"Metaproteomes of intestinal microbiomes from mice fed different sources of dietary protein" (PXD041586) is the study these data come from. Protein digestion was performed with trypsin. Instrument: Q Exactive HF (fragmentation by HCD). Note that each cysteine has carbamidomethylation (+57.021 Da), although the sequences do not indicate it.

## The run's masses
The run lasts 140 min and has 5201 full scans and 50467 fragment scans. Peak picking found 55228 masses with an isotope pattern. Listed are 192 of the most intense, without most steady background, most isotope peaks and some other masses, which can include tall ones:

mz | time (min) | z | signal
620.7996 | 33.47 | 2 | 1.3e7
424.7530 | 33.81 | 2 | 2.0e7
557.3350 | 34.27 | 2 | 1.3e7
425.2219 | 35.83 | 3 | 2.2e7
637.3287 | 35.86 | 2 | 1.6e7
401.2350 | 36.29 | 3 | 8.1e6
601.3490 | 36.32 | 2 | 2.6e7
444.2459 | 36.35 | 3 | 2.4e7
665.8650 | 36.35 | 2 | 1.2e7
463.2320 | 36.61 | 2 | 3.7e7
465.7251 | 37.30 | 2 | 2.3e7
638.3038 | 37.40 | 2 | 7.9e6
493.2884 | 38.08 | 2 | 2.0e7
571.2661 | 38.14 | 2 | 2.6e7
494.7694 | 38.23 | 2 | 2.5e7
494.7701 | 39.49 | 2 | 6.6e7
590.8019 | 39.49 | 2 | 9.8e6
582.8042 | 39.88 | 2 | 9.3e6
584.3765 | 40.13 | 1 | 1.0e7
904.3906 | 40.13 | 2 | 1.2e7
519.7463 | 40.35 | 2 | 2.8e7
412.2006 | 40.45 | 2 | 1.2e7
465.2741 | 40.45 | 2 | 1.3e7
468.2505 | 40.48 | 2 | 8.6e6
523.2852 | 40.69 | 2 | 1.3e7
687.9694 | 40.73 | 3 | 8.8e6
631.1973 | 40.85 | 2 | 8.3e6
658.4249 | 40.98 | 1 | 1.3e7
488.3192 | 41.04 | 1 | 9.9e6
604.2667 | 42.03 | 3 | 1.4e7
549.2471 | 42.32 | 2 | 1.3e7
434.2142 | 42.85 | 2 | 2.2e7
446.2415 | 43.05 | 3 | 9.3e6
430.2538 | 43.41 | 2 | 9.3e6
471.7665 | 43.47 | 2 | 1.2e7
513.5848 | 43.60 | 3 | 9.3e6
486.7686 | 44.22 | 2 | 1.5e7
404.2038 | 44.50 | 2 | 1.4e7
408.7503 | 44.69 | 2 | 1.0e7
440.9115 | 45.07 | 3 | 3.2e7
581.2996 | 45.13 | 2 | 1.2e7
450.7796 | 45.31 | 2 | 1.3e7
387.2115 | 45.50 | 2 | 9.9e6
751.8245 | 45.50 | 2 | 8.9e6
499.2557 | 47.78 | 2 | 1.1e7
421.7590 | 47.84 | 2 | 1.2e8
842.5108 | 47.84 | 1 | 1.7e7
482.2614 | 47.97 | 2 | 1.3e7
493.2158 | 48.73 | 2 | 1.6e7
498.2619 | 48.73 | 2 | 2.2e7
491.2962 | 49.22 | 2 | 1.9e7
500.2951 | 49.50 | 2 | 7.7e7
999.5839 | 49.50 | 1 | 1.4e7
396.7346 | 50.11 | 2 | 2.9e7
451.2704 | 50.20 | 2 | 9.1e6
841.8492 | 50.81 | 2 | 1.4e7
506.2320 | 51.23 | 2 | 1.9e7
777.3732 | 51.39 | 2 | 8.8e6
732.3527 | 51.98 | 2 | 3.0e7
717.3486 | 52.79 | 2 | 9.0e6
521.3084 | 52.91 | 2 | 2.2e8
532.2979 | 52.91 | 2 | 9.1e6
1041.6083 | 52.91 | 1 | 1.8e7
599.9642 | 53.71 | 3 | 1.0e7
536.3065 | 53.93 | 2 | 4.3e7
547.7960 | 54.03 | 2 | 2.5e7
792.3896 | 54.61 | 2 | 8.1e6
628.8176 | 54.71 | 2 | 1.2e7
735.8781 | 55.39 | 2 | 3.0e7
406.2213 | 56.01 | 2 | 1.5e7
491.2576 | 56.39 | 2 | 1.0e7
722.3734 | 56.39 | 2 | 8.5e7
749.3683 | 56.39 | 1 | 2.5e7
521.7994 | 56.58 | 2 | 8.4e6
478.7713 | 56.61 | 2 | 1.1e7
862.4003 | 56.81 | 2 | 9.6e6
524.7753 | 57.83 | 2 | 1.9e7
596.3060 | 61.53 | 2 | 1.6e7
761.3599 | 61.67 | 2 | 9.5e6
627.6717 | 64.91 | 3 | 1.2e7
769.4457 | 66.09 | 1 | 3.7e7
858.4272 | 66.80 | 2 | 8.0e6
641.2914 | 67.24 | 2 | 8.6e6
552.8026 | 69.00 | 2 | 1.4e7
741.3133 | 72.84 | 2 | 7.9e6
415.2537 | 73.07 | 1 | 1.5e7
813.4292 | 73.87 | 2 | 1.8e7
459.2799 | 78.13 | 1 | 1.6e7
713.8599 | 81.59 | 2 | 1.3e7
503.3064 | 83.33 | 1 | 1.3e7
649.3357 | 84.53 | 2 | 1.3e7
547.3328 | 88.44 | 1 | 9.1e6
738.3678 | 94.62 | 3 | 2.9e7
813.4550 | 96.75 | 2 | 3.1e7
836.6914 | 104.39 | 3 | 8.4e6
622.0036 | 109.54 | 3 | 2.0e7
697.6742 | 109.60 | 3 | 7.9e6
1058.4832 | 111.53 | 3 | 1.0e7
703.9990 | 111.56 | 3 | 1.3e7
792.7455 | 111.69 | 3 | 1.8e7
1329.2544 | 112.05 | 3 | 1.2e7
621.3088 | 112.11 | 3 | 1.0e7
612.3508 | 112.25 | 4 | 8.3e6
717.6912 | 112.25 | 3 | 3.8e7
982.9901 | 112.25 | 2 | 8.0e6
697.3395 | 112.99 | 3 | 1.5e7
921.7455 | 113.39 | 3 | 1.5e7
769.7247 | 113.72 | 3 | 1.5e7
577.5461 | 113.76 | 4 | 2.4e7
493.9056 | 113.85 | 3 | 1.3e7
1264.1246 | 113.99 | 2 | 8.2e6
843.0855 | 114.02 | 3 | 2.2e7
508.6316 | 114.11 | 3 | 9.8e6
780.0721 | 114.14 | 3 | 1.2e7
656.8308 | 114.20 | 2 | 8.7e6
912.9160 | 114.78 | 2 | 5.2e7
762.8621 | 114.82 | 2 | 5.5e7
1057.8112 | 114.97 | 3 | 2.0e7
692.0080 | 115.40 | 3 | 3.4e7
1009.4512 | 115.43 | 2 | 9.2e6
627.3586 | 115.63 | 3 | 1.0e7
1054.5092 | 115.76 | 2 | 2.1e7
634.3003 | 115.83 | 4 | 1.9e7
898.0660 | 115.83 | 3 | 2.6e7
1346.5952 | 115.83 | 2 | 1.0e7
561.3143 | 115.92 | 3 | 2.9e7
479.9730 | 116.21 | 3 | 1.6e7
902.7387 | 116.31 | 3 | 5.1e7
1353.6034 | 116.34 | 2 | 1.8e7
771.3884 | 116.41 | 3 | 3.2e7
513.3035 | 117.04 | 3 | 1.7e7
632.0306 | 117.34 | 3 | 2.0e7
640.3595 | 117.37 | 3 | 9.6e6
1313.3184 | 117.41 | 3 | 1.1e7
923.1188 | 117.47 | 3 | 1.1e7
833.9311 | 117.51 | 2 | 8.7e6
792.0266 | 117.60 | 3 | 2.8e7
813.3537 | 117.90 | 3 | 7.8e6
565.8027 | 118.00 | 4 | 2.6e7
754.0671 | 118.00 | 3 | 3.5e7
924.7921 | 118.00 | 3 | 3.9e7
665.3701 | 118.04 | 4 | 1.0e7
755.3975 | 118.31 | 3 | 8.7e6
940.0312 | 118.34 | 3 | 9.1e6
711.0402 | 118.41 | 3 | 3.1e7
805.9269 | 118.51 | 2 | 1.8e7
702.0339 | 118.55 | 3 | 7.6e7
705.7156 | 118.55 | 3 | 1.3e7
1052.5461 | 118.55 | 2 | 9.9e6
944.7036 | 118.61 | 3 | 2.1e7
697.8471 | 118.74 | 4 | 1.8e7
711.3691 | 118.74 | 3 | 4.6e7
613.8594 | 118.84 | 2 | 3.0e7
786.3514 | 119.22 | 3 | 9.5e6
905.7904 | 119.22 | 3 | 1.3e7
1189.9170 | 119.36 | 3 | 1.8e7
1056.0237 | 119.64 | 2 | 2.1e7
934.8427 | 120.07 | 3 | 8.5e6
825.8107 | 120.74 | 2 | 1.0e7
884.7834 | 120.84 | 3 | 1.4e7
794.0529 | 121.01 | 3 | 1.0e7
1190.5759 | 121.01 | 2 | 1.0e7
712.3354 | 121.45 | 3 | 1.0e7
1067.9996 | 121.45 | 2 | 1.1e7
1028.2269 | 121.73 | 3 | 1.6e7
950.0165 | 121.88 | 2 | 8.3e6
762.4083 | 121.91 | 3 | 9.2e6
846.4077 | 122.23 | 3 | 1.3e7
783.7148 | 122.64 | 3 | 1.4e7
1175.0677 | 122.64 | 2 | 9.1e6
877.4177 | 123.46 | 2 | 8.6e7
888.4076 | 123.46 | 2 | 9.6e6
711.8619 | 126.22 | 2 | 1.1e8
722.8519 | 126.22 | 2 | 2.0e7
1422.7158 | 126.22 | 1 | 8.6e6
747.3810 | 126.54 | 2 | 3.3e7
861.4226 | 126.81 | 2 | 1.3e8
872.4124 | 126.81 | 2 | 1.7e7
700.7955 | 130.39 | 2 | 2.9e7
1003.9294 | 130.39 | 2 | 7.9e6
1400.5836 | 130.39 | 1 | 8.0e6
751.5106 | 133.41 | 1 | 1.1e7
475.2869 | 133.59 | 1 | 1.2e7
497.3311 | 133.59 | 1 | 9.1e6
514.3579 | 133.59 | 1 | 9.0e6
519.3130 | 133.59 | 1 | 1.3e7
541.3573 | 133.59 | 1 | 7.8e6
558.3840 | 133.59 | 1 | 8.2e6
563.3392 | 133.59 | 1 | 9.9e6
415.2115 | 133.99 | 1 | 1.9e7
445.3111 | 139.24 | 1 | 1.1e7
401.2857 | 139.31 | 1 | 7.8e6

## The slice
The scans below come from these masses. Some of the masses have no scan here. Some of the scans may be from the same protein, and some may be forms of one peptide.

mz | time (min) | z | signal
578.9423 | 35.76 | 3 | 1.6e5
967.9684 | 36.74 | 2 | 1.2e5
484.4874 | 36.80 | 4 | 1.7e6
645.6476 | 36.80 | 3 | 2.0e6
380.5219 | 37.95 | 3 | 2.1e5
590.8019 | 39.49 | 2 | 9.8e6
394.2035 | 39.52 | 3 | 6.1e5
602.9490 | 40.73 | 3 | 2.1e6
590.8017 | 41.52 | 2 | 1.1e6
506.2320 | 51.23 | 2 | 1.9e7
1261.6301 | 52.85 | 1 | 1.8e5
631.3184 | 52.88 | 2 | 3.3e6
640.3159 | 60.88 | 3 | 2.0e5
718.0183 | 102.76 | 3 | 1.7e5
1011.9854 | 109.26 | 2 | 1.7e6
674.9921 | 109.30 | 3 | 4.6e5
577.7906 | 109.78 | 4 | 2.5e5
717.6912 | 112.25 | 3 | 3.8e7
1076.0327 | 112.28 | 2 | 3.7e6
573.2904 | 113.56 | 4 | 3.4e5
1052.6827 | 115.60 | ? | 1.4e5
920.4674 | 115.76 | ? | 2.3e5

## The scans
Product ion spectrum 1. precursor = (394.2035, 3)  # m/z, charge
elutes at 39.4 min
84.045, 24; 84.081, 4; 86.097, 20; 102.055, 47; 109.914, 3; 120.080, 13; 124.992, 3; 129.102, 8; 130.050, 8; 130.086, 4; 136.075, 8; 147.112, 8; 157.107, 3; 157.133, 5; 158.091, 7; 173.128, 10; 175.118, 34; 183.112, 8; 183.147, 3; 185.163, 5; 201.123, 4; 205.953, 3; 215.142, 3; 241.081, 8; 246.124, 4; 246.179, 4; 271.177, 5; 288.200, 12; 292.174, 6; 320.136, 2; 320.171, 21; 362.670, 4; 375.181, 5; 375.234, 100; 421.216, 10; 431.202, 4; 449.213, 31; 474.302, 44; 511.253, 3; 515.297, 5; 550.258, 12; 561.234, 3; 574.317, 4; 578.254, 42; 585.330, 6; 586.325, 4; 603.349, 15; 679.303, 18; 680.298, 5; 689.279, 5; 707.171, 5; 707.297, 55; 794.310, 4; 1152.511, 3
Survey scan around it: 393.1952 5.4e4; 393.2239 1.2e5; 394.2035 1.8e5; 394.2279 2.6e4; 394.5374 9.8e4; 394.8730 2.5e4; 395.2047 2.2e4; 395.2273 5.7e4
First choice: RYEEEVSLR - 0.99
From: Keratin, type II cuticular Hb6 (Krt86, P97861, Mus musculus) (or a close relative), a common contaminant
Identified fragments: {"y1 +R": 175.118, "y2 +L": 288.200, "y3 +S": 375.234, "y4 +V": 474.302, "y5 +E": 603.349, "b2 +RY": 320.171, "b3 +E": 449.213, "b4 +E": 578.254, "b5 +E": 707.297, "y1-H2O": 157.107, "y1-NH3": 158.091, "y2-NH3": 271.177, "y5-H2O": 585.330, "b3-H2O": 431.202, "b4-NH3": 561.234, "a2": 292.174, "a3": 421.216, "a4": 550.258, "a5": 679.303, "int. SL-CO": 173.128, "int. SL-H2O": 183.112, "int. SL": 201.123, "immonium E-H2O": 84.045, "immonium L/I": 86.097, "immonium E": 102.055, "immonium Y": 136.075}

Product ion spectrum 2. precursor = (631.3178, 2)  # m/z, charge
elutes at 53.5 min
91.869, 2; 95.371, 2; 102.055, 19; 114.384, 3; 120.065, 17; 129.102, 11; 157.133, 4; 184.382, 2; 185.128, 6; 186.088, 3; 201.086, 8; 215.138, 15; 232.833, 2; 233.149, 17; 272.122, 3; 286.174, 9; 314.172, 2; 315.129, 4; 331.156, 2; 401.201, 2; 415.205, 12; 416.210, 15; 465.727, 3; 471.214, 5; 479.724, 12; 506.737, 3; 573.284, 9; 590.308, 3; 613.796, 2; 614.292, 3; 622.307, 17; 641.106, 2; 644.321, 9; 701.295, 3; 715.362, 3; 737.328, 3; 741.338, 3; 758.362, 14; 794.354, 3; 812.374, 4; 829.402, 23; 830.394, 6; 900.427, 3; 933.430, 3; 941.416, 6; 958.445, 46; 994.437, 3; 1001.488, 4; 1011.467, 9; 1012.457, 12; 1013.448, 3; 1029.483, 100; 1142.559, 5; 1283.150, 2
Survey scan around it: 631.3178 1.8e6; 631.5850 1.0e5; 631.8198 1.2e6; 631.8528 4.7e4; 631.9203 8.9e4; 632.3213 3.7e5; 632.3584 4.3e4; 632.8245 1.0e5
First choice: KSDLEANAEALT - 0.99
From: Keratin, type II cuticular Hb6 (Krt86, P97861, Mus musculus) (or a close relative), a common contaminant
Identified fragments: {"y1 +T": 120.065, "y2 +L": 233.149, "b3 +KSD": 331.156, "b5 +LE": 573.284, "b6 +A": 644.321, "b7 +N": 758.362, "b8 +A": 829.402, "b8(2+)": 415.205, "b9 +E": 958.445, "b9(2+)": 479.724, "b10 +A": 1029.483, "b11 +L": 1142.559, "y1-H2O": 102.055, "y2-H2O": 215.138, "y3-H2O": 286.174, "b7-NH3": 741.338, "b8-NH3": 812.374, "b9-NH3": 941.416, "b9-NH3(2+)": 471.214, "b10-H2O": 1011.467, "b10-NH3": 1012.457, "b10-NH3(2+)": 506.737, "a10": 1001.488, "prec-H2O(2+)": 622.307, "int. AL-CO": 157.133, "int. AL": 185.128, "int. AN": 186.088, "int. EA": 201.086, "int. AEA": 272.122, "int. LEA": 314.172, "int. EAN": 315.129}

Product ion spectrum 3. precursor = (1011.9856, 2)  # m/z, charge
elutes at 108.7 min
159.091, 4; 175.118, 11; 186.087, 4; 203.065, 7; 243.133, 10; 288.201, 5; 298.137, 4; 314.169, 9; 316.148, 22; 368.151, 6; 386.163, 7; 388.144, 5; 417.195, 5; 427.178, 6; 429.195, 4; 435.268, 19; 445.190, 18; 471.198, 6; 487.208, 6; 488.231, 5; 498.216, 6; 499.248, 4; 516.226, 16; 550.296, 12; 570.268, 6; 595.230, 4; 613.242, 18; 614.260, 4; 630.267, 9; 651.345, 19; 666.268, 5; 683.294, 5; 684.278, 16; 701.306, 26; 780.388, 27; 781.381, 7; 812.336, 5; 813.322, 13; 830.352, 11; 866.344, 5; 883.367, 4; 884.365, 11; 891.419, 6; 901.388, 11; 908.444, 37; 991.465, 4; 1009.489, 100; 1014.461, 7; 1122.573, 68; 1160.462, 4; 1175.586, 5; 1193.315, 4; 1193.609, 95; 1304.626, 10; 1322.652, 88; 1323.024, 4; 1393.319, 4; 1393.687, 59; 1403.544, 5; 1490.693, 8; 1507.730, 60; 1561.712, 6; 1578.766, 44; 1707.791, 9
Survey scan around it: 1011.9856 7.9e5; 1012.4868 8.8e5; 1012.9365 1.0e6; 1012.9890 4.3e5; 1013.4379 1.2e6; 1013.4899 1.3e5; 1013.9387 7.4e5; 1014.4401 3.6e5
First choice: SDLEANAEALTQETDFLR - 0.99
From: Keratin, type II cuticular Hb6 (Krt86, P97861, Mus musculus) (or a close relative), a common contaminant
Identified fragments: {"y1 +R": 175.118, "y2 +L": 288.201, "y3 +F": 435.268, "y4 +D": 550.296, "y5 +T": 651.345, "y6 +E": 780.388, "y7 +Q": 908.444, "y8 +T": 1009.489, "y9 +L": 1122.573, "y10 +A": 1193.609, "y11 +E": 1322.652, "y12 +A": 1393.687, "y13 +N": 1507.730, "y14 +A": 1578.766, "y15 +E": 1707.791, "b2 +SD": 203.065, "b3 +L": 316.148, "b4 +E": 445.190, "b5 +A": 516.226, "b6 +N": 630.267, "b7 +A": 701.306, "b8 +E": 830.352, "b9 +A": 901.388, "b10 +L": 1014.461, "y7-NH3": 891.419, "y10-H2O": 1175.586, "y11-H2O": 1304.626, "y13-NH3": 1490.693, "y14-NH3(2+)": 781.381, "b3-H2O": 298.137, "b4-H2O": 427.178, "b5-H2O": 498.216, "b6-NH3": 613.242, "b7-H2O": 683.294, "b7-NH3": 684.278, "b8-H2O": 812.336, "b8-NH3": 813.322, "b9-H2O": 883.367, "b9-NH3": 884.365, "a4": 417.195, "a5": 488.231, "int. AN": 186.087, "int. LE": 243.133, "int. LEA": 314.169, "int. EANA": 386.163, "int. DLEA": 429.195}

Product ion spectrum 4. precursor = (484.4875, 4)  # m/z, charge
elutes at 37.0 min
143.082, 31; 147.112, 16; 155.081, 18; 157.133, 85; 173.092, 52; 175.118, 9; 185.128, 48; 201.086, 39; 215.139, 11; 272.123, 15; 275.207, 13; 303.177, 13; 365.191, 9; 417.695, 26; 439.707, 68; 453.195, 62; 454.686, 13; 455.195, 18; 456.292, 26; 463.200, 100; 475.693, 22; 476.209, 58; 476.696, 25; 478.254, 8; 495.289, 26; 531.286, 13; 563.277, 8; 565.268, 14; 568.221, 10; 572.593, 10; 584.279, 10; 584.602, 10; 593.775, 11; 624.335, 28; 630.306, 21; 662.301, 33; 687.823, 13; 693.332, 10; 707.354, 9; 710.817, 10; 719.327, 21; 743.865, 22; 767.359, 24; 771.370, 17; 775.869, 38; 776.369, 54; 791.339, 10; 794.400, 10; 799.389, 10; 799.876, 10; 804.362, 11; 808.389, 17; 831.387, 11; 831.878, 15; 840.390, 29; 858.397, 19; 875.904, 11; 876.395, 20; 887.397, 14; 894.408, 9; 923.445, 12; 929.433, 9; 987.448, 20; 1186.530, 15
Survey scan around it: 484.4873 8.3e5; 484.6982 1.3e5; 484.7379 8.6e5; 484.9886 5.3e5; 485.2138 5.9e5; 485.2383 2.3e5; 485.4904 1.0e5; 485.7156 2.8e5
First choice: LAAELNHAQESM(+15.99)EGYKK - 0.99
From: Keratin, type II cuticular Hb6 (Krt86, P97861, Mus musculus) (or a close relative), a common contaminant
Identified fragments: {"y1 +K": 147.112, "y2 +K": 275.207, "y4 +GY": 495.289, "y5 +E": 624.335, "y6 +M(+15.99)": 771.370, "y7 +S": 858.397, "y8 +E": 987.448, "y10 +AQ": 1186.530, "y10(2+)": 593.775, "y11(2+) +H": 662.301, "y12(2+) +N": 719.327, "y13(2+) +L": 775.869, "y14(2+) +E": 840.390, "y15(2+) +A": 875.904, "y15(3+)": 584.279, "b2 +LA": 185.128, "y7-CH4SO": 794.400, "y8-CH4SO": 923.445, "y11-CH4SO(2+)": 630.306, "y12-NH3(2+)": 710.817, "y13-CH4SO(2+)": 743.865, "y13-NH3(2+)": 767.359, "y14-CH4SO(2+)": 808.389, "y14-H2O(2+)": 831.387, "y14-NH3(2+)": 831.878, "a2": 157.133, "int. AAE": 272.123, "int. LNH": 365.191, "y13(2+) M+1": 776.369}

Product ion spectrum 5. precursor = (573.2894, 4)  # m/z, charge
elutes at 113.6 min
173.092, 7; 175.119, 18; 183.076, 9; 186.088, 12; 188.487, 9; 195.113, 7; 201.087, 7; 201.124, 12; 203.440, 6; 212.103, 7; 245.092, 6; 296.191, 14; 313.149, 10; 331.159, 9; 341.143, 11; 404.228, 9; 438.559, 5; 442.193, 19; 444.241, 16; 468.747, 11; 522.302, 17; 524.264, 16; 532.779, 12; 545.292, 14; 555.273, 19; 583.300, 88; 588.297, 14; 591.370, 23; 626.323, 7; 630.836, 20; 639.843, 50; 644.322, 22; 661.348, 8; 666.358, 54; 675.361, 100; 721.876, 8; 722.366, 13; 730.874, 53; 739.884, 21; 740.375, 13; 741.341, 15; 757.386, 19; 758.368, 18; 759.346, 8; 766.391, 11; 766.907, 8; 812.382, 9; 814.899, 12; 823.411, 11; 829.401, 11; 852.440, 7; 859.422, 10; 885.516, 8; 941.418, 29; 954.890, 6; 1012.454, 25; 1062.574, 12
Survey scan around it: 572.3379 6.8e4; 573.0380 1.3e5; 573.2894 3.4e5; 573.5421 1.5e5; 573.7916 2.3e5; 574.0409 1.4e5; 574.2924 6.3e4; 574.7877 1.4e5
First choice: KSDLEAN(-17.03)AEALTQETDFLRR - 0.65 / another sequence or form - 0.35
From: Keratin, type II cuticular Hb6 (Krt86, P97861, Mus musculus) (or a close relative), a common contaminant, if the peptide is right
Identified fragments: {"y1 +R": 175.119, "y4 +FLR": 591.370, "y4(2+)": 296.191, "y6(2+) +TD": 404.228, "y7(2+) +E": 468.747, "y8(2+) +Q": 532.779, "y9(2+) +T": 583.300, "y10(2+) +L": 639.843, "y11(2+) +A": 675.361, "y12(2+) +E": 739.884, "y15(2+) +AN(-17.03)A": 859.422, "b3 +KSD": 331.159, "b4 +L": 444.241, "b6 +EA": 644.322, "b7 +N(-17.03)": 741.341, "b8 +A": 812.382, "b9 +E": 941.418, "b10 +A": 1012.454, "y8-NH3(2+)": 524.264, "y10-H2O(2+)": 630.836, "y11-H2O(2+)": 666.358, "y12-H2O(2+)": 730.874, "y13-H2O(2+)": 766.391, "y14-H2O(2+)": 814.899, "b3-H2O": 313.149, "b5-H2O": 555.273, "b6-H2O": 626.323, "int. EA-CO": 173.092, "int. EA-H2O": 183.076, "int. EA": 201.087}

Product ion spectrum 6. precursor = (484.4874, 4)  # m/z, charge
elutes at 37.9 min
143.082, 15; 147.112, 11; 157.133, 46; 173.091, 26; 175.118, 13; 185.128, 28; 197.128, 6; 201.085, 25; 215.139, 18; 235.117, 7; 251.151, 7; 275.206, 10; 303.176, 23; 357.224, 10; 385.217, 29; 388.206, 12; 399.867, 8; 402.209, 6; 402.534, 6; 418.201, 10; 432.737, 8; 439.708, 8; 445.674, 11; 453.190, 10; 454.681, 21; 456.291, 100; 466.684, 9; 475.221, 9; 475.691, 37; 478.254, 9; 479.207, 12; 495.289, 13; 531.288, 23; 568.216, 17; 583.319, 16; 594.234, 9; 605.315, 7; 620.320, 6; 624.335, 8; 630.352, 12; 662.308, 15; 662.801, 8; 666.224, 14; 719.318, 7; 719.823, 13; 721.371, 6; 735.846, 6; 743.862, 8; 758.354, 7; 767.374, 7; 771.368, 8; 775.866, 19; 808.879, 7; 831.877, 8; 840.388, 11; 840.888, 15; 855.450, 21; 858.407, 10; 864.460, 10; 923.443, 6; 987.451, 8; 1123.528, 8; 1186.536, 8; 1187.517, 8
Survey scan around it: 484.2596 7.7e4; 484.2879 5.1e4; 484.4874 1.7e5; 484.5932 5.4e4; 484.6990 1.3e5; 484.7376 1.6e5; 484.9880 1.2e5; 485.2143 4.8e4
The same precursor as scan 4. The peaks in common include scan 4's y6, y7, y8, y10, y11(2+), y12(2+), y13(2+) and y14(2+).
First choice: LAAELNHAQESM(+15.99)EGYKK - 0.99
From: Keratin, type II cuticular Hb6 (Krt86, P97861, Mus musculus) (or a close relative), a common contaminant
Identified fragments: {"y1 +K": 147.112, "y2 +K": 275.206, "y4 +GY": 495.289, "y5 +E": 624.335, "y6 +M(+15.99)": 771.368, "y7 +S": 858.407, "y8 +E": 987.451, "y10 +AQ": 1186.536, "y11(2+) +H": 662.308, "y12(2+) +N": 719.318, "y13(2+) +L": 775.866, "y14(2+) +E": 840.388, "b2 +LA": 185.128, "y8-CH4SO": 923.443, "y14-NH3(2+)": 831.877, "b8-NH3(2+)": 402.209, "a2": 157.133, "y14(2+) M+1": 840.888}

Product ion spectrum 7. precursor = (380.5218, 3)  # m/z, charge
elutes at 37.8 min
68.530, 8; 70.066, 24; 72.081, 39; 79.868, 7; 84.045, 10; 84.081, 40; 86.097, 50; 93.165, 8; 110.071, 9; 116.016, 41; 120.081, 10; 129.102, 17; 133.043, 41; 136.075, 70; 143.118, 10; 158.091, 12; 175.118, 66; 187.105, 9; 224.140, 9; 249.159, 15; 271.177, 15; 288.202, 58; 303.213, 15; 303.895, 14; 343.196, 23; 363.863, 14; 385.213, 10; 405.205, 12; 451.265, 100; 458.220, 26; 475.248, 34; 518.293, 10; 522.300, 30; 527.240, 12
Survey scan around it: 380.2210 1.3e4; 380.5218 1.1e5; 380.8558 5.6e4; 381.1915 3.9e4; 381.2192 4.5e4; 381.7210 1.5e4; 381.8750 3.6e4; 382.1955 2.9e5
First choice: KDVDCAYIR - 0.50 / KDVDCAYLR - 0.50
Mass alone cannot separate the I and L versions.
From: Keratin, type II cuticular Hb6 (Krt86, P97861, Mus musculus) (or a close relative), a common contaminant
Identified fragments for the leading candidate: {"y1 +R": 175.118, "y2 +I": 288.202, "y3 +Y": 451.265, "y4 +A": 522.300, "b3 +KDV": 343.196, "b4 +D": 458.220, "y1-NH3": 158.091, "y2-NH3": 271.177, "immonium V": 72.081, "immonium K-NH3": 84.081, "immonium L/I": 86.097, "immonium C(cam)": 133.043, "immonium Y": 136.075}

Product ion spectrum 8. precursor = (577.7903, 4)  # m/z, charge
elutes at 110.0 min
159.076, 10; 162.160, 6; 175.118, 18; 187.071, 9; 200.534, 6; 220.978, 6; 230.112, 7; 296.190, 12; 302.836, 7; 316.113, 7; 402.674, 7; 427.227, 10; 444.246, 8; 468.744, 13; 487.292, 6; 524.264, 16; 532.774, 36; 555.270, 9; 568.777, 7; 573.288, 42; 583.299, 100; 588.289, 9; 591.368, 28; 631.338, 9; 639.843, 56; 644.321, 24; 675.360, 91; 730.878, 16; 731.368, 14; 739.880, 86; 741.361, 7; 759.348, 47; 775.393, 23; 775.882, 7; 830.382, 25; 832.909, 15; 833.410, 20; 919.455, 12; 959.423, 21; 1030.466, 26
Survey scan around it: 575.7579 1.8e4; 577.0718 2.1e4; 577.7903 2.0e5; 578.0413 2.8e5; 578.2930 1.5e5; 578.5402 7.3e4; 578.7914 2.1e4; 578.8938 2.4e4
First choice: KSDLEAN(+0.98)AEALTQETDFLRR - 0.99
From: Keratin, type II cuticular Hb6 (Krt86, P97861, Mus musculus) (or a close relative), a common contaminant
Identified fragments: {"y1 +R": 175.118, "y4 +FLR": 591.368, "y4(2+)": 296.190, "y7(2+) +ETD": 468.744, "y8(2+) +Q": 532.774, "y9(2+) +T": 583.299, "y10(2+) +L": 639.843, "y11(2+) +A": 675.360, "y12(2+) +E": 739.880, "y13(2+) +A": 775.393, "y14(2+) +N(+0.98)": 832.909, "b4": 444.246, "b5 +E": 573.288, "b6 +A": 644.321, "b7 +N(+0.98)": 759.348, "b8 +A": 830.382, "b9 +E": 959.423, "b10 +A": 1030.466, "y7-NH3": 919.455, "y8-NH3(2+)": 524.264, "y10-NH3(2+)": 631.338, "y12-H2O(2+)": 730.878, "y12-NH3(2+)": 731.368, "b5-H2O": 555.270, "int. AN(+0.98)-CO": 159.076, "int. AN(+0.98)": 187.071, "int. TQ": 230.112, "int. EAN(+0.98)": 316.113, "y14(2+) M+1": 833.410}

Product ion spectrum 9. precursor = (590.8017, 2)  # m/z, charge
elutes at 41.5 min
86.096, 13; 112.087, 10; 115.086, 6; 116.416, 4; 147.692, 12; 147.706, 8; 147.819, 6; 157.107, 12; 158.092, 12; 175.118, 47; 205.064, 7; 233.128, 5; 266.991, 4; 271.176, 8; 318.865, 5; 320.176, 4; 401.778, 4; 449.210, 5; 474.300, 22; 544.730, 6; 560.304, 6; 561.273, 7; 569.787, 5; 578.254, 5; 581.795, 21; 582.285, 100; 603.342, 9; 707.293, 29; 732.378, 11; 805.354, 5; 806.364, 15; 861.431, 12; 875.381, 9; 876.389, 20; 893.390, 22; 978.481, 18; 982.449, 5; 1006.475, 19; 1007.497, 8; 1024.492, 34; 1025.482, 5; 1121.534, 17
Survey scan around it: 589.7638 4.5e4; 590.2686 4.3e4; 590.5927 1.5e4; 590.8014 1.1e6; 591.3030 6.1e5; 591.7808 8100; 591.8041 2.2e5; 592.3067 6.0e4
The same neutral mass as scan 1, at another charge, but 2 min later. Shared peaks include scan 1's b3, b4, b5, y1, y4 and y5.
First choice: RYEEEVSLR - 0.99
From: Keratin, type II cuticular Hb6 (Krt86, P97861, Mus musculus) (or a close relative), a common contaminant
Identified fragments: {"y1 +R": 175.118, "y4 +VSL": 474.300, "y5 +E": 603.342, "y6 +E": 732.378, "y7 +E": 861.431, "y8 +Y": 1024.492, "b3 +RYE": 449.210, "b4 +E": 578.254, "b5 +E": 707.293, "b6 +V": 806.364, "b7 +S": 893.390, "b8 +L": 1006.475, "y1-H2O": 157.107, "y1-NH3": 158.092, "y2-NH3": 271.176, "b7-H2O": 875.381, "a8": 978.481, "prec-H2O(2+)": 581.795, "prec-NH3(2+)": 582.285, "immonium L/I": 86.096, "immonium R-NH3": 112.087}

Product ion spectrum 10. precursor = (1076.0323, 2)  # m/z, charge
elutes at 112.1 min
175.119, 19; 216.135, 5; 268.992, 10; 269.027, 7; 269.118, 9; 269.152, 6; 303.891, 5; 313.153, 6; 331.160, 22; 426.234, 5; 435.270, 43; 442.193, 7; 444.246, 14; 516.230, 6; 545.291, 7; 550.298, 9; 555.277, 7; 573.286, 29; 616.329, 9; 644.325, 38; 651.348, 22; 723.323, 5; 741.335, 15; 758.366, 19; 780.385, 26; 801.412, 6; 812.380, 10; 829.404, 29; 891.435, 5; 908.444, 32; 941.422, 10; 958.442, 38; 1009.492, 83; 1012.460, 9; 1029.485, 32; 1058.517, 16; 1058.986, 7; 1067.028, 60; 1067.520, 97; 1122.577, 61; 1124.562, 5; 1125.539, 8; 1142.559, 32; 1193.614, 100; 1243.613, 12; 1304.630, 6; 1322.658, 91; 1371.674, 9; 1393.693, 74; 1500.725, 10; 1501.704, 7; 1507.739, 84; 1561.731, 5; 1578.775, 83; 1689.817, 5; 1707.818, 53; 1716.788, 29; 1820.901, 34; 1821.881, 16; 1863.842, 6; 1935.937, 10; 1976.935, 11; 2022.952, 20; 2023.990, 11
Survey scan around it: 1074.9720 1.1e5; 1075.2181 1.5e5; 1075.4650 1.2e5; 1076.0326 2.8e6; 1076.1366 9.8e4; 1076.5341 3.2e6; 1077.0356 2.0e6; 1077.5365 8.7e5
Relative to scan 3, this peptide measures about 128.09 Da heavier. Recurring here: that scan's y8, y9, y10, y11, y12, y13, y14 and y15. Shifted by that mass: that scan's b2 to 331.160 (b3 here), b3 to 444.246 (b4 here), b4 to 573.286 (b5 here), b5 to 644.325 (b6 here), b6 to 758.366 (b7 here).
First choice: KSDLEANAEALTQETDFLR - 0.99
From: Keratin, type II cuticular Hb6 (Krt86, P97861, Mus musculus) (or a close relative), a common contaminant
Identified fragments: {"y1 +R": 175.119, "y3 +FL": 435.270, "y4 +D": 550.298, "y5 +T": 651.348, "y6 +E": 780.385, "y7 +Q": 908.444, "y8 +T": 1009.492, "y9 +L": 1122.577, "y10 +A": 1193.614, "y11 +E": 1322.658, "y12 +A": 1393.693, "y13 +N": 1507.739, "y14 +A": 1578.775, "y15 +E": 1707.818, "y16 +L": 1820.901, "y17 +D": 1935.937, "y18 +S": 2022.952, "b2 +KS": 216.135, "b3 +D": 331.160, "b4 +L": 444.246, "b5 +E": 573.286, "b6 +A": 644.325, "b7 +N": 758.366, "b8 +A": 829.404, "b9 +E": 958.442, "b10 +A": 1029.485, "b11 +L": 1142.559, "b12 +T": 1243.613, "b13 +Q": 1371.674, "b14 +E": 1500.725, "b16 +TD": 1716.788, "b17 +F": 1863.842, "b18 +L": 1976.935, "y14-NH3": 1561.731, "y15-H2O": 1689.817, "b3-H2O": 313.153, "b4-H2O": 426.234, "b5-H2O": 555.277, "b7-NH3": 741.335, "b8-NH3": 812.380, "b9-NH3": 941.422, "b10-NH3": 1012.460, "b11-H2O": 1124.562, "b11-NH3": 1125.539, "a5": 545.291, "a6": 616.329, "a8": 801.412, "prec-H2O(2+)": 1067.028, "prec-NH3(2+)": 1067.520}

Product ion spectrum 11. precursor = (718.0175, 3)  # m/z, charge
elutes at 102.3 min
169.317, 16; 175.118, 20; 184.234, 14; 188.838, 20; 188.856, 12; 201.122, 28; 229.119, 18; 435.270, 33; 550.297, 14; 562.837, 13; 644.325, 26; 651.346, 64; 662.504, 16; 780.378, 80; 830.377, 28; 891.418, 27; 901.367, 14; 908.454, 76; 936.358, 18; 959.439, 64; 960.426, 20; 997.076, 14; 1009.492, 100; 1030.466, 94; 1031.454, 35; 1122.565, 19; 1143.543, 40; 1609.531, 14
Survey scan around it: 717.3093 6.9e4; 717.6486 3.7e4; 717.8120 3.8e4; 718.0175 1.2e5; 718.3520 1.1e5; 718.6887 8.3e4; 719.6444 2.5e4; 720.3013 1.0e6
Compared with scan 10, this peptide measures about 0.98 Da heavier. The peaks in common include scan 10's y1, y3, y4, y5, y6, y7, y8 and y9. Moved by the same mass: scan 10's b8 to 830.377, b9 to 959.439, b10 to 1030.466, b11 to 1143.543.
First choice: KSDLEAN(+0.98)AEALTQETDFLR - 0.95
From: Keratin, type II cuticular Hb6 (Krt86, P97861, Mus musculus) (or a close relative), a common contaminant
Identified fragments: {"y1 +R": 175.118, "y3 +FL": 435.270, "y4 +D": 550.297, "y5 +T": 651.346, "y6 +E": 780.378, "y7 +Q": 908.454, "y8 +T": 1009.492, "y9 +L": 1122.565, "b6": 644.325, "b8 +N(+0.98)A": 830.377, "b9 +E": 959.439, "b10 +A": 1030.466, "b11 +L": 1143.543, "y7-NH3": 891.418, "int. DL-CO": 201.122, "int. DL": 229.119}

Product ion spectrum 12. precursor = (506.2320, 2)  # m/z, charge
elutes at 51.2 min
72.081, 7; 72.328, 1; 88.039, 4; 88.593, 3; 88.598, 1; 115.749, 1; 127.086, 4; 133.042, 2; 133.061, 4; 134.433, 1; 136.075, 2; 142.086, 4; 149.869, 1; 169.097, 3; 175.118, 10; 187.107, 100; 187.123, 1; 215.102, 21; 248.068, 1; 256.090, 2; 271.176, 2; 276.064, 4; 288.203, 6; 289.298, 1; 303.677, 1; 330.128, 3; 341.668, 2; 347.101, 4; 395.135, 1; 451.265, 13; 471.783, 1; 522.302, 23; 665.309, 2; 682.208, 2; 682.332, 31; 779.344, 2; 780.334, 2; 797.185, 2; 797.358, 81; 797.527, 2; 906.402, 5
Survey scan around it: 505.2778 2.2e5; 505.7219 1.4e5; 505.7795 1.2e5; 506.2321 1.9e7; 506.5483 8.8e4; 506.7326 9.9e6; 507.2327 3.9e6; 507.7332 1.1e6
First choice: DVDCAYIR - 0.50 / DVDCAYLR - 0.50
Mass alone cannot separate the I and L versions.
From: Keratin, type II cuticular Hb6 (Krt86, P97861, Mus musculus) (or a close relative), a common contaminant
Identified fragments for the leading candidate: {"y1 +R": 175.118, "y2 +I": 288.203, "y3 +Y": 451.265, "y4 +A": 522.302, "y5 +C": 682.332, "y5(2+)": 341.668, "y6 +D": 797.358, "b2 +DV": 215.102, "b3 +D": 330.128, "y2-NH3": 271.176, "y5-NH3": 665.309, "y6-H2O": 779.344, "y6-NH3": 780.334, "a1": 88.039, "a2": 187.107, "int. DC-CO": 248.068, "int. DC": 276.064, "int. DCA": 347.101, "int. CAY": 395.135, "immonium V": 72.081, "immonium C(cam)": 133.042, "immonium Y": 136.075}

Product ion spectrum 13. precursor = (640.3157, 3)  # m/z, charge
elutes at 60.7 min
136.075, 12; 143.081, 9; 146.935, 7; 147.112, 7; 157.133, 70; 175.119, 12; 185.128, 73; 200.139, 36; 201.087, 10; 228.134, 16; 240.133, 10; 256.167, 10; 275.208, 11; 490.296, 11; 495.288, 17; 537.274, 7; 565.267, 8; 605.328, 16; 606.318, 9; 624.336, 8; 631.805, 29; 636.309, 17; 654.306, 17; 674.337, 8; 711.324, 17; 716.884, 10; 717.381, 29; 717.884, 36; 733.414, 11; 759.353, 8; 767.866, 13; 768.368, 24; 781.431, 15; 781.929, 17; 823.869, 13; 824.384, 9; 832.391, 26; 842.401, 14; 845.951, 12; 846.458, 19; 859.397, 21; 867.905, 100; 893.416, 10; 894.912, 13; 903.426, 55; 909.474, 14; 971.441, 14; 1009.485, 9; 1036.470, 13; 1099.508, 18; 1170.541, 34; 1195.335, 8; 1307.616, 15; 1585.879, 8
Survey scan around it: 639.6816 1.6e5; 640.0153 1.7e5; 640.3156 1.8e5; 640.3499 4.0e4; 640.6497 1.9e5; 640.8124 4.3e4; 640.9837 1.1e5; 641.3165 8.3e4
Compared with scan 6, the neutral mass is about 16.00 Da lighter. The peaks in common include that scan's b2, y1, y2, y4 and y5. Shifted by that mass, divided by the ion's charge: scan 6's y7 to 842.401, y8 to 971.441, y10 to 1170.541, y11(2+) to 654.306, y12(2+) to 711.324.
First choice: LAAELNHAQESMEGYKK - 0.99
From: Keratin, type II cuticular Hb6 (Krt86, P97861, Mus musculus) (or a close relative), a common contaminant
Identified fragments: {"y1 +K": 147.112, "y2 +K": 275.208, "y4 +GY": 495.288, "y5 +E": 624.336, "y7 +SM": 842.401, "y8 +E": 971.441, "y9 +Q": 1099.508, "y10 +A": 1170.541, "y11 +H": 1307.616, "y11(2+)": 654.306, "y12(2+) +N": 711.324, "y13(2+) +L": 767.866, "y14(2+) +E": 832.391, "y15(2+) +A": 867.905, "y16(2+) +A": 903.426, "b2 +LA": 185.128, "b3 +A": 256.167, "y5-H2O": 606.318, "y7-H2O": 824.384, "y13-NH3(2+)": 759.353, "y14-NH3(2+)": 823.869, "y15-NH3(2+)": 859.397, "y16-NH3(2+)": 894.912, "a2": 157.133, "int. AA": 143.081, "int. LN-CO": 200.139, "int. AE": 201.087, "int. LN": 228.134, "immonium Y": 136.075, "y13(2+) M+1": 768.368}

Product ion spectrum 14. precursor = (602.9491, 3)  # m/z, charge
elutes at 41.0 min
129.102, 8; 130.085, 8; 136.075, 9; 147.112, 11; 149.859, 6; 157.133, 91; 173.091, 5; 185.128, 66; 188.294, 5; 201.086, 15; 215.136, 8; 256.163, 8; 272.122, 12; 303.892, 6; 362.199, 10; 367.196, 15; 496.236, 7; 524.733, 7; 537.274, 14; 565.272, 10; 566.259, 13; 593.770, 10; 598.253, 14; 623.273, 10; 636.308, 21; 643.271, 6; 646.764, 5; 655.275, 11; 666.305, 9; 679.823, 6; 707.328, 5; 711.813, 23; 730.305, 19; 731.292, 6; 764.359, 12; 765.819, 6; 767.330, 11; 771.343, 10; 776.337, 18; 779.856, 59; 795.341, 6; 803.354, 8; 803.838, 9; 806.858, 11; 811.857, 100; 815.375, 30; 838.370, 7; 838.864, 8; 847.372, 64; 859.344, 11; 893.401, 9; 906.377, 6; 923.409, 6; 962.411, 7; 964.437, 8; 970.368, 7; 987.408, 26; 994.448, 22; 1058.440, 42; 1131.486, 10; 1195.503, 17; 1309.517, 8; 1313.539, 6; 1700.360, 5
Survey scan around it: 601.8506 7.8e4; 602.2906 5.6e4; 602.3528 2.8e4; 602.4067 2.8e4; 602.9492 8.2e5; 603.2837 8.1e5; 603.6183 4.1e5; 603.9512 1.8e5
Relative to scan 6, this peptide measures about 128.10 Da lighter. Recurring here: that scan's b2 and y1. Shifted by that mass: that scan's y4 to 367.196 (y3 here), y5 to 496.236 (y4 here), y6 to 643.271 (y5 here), y7 to 730.305 (y6 here), y8 to 859.344 (y7 here).
First choice: LAAELNHAQESM(+15.99)EGYK - 0.99
From: Keratin, type II cuticular Hb6 (Krt86, P97861, Mus musculus) (or a close relative), a common contaminant
Identified fragments: {"y1 +K": 147.112, "y3 +GY": 367.196, "y4 +E": 496.236, "y5 +M(+15.99)": 643.271, "y6 +S": 730.305, "y7 +E": 859.344, "y8 +Q": 987.408, "y9 +A": 1058.440, "y10 +H": 1195.503, "y10(2+)": 598.253, "y11(2+) +N": 655.275, "y12(2+) +L": 711.813, "y13(2+) +E": 776.337, "y14(2+) +A": 811.857, "y15(2+) +A": 847.372, "b2 +LA": 185.128, "b3 +A": 256.163, "y1-H2O": 129.102, "y1-NH3": 130.085, "y6-CH4SO": 666.305, "y8-CH4SO": 923.409, "y8-NH3": 970.368, "y9-CH4SO": 994.448, "y11-CH4SO(2+)": 623.273, "y11-NH3(2+)": 646.764, "y13-H2O(2+)": 767.330, "y14-CH4SO(2+)": 779.856, "y15-CH4SO(2+)": 815.375, "y15-H2O(2+)": 838.370, "y15-NH3(2+)": 838.864, "a2": 157.133, "int. AE-CO": 173.091, "int. AE": 201.086, "int. AAE": 272.122, "immonium Y": 136.075}

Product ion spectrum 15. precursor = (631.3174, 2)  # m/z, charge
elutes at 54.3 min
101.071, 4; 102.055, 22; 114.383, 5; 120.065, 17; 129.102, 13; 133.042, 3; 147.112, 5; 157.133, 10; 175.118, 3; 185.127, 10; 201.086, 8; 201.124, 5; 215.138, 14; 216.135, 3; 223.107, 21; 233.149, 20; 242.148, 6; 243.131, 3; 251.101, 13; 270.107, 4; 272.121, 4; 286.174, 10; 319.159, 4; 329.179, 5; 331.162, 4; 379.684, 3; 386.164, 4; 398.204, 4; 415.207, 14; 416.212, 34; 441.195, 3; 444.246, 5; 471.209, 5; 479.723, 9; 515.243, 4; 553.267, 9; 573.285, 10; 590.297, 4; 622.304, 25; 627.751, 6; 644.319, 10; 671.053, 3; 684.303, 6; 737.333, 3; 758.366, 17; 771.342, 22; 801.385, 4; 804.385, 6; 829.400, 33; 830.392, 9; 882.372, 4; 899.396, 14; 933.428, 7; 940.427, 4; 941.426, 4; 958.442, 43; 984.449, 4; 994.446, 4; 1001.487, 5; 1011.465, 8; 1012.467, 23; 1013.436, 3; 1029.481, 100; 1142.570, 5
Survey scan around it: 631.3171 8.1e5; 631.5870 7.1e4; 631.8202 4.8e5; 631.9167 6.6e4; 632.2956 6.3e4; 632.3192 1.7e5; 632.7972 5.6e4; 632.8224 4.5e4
Same precursor as scan 2. Recurring here: scan 2's b8, b8(2+), b9, b9(2+), b10, b11, y1 and y2.
First choice: KSDLEANAEALT - 0.99
From: Keratin, type II cuticular Hb6 (Krt86, P97861, Mus musculus) (or a close relative), a common contaminant
Identified fragments: {"y1 +T": 120.065, "y2 +L": 233.149, "b2 +KS": 216.135, "b3 +D": 331.162, "b4 +L": 444.246, "b5 +E": 573.285, "b6 +A": 644.319, "b7 +N": 758.366, "b7(2+)": 379.684, "b8 +A": 829.400, "b8(2+)": 415.207, "b9 +E": 958.442, "b9(2+)": 479.723, "b10 +A": 1029.481, "b10(2+)": 515.243, "b11 +L": 1142.570, "y1-H2O": 102.055, "y2-H2O": 215.138, "y3-H2O": 286.174, "b9-H2O": 940.427, "b9-NH3": 941.426, "b9-NH3(2+)": 471.209, "b10-H2O": 1011.465, "b10-NH3": 1012.467, "a10": 1001.487, "prec-H2O(2+)": 622.304, "int. AL-CO": 157.133, "int. AL": 185.127, "int. EA": 201.086, "int. LE": 243.131, "int. AEA": 272.121, "int. EANA": 386.164}

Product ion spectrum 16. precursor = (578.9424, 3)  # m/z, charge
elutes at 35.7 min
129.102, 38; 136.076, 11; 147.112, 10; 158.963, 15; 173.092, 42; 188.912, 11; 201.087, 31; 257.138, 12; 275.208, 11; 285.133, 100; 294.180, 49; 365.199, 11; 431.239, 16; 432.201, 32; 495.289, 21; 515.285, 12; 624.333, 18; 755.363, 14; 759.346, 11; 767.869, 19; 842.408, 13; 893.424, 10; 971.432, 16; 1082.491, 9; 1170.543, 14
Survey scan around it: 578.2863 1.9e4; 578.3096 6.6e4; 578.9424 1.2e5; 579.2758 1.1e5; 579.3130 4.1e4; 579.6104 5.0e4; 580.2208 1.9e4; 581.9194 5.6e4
Relative to scan 13, the neutral mass is about 184.12 Da lighter. Shared peaks include scan 13's y1, y2, y4, y5, y7, y10 and y13(2+).
First choice: AELNHAQESMEGYKK - 0.99
From: Keratin, type II cuticular Hb6 (Krt86, P97861, Mus musculus) (or a close relative), a common contaminant
Identified fragments: {"y1 +K": 147.112, "y2 +K": 275.208, "y4 +GY": 495.289, "y5 +E": 624.333, "y6 +M": 755.363, "y7 +S": 842.408, "y10 +AQE": 1170.543, "y13(2+) +LNH": 767.869, "b2 +AE": 201.087, "y1-H2O": 129.102, "y9-NH3": 1082.491, "y13-NH3(2+)": 759.346, "a2": 173.092, "immonium Y": 136.076}

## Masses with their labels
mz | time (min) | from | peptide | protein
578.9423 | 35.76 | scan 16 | AELNHAQESMEGYKK | Krt86 (or a close relative), a contaminant
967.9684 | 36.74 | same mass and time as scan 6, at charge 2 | LAAELNHAQESM(+15.99)EGYKK | Krt86 (or a close relative), a contaminant
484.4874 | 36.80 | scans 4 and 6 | LAAELNHAQESM(+15.99)EGYKK | Krt86 (or a close relative), a contaminant
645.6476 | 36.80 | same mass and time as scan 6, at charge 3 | LAAELNHAQESM(+15.99)EGYKK | Krt86 (or a close relative), a contaminant
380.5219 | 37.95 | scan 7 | KDVDCAYIR (I or L uncertain) | Krt86 (or a close relative), a contaminant
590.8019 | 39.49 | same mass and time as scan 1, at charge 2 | RYEEEVSLR | Krt86 (or a close relative), a contaminant
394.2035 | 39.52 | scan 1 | RYEEEVSLR | Krt86 (or a close relative), a contaminant
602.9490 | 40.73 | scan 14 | LAAELNHAQESM(+15.99)EGYK | Krt86 (or a close relative), a contaminant
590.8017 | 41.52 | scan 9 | RYEEEVSLR | Krt86 (or a close relative), a contaminant
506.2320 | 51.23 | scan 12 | DVDCAYIR (I or L uncertain) | Krt86 (or a close relative), a contaminant
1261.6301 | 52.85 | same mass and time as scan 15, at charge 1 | KSDLEANAEALT | Krt86 (or a close relative), a contaminant
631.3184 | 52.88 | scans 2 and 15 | KSDLEANAEALT | Krt86 (or a close relative), a contaminant
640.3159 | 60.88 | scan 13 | LAAELNHAQESMEGYKK | Krt86 (or a close relative), a contaminant
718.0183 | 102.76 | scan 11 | KSDLEAN(+0.98)AEALTQETDFLR | Krt86 (or a close relative), a contaminant
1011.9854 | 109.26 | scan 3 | SDLEANAEALTQETDFLR | Krt86 (or a close relative), a contaminant
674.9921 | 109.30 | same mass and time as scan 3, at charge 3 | SDLEANAEALTQETDFLR | Krt86 (or a close relative), a contaminant
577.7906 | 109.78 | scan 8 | KSDLEAN(+0.98)AEALTQETDFLRR | Krt86 (or a close relative), a contaminant
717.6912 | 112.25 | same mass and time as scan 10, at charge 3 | KSDLEANAEALTQETDFLR | Krt86 (or a close relative), a contaminant
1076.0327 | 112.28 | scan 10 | KSDLEANAEALTQETDFLR | Krt86 (or a close relative), a contaminant
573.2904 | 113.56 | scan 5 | KSDLEAN(-17.03)AEALTQETDFLRR (uncertain) | Krt86 (or a close relative), a contaminant, if the peptide is right
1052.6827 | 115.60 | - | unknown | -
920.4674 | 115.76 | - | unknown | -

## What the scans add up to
- Scans 1, 2, 3, 4, 6, 7, 8, 9, 10, 11, 12, 13, 14, 15 and 16: 10 peptides of Keratin, type II cuticular Hb6 (Krt86, P97861, Mus musculus), a common contaminant. These scans cover residues 176-201 and 213-241 of its 486 residues. Each could also come from a close relative. Scan 5 may belong here too.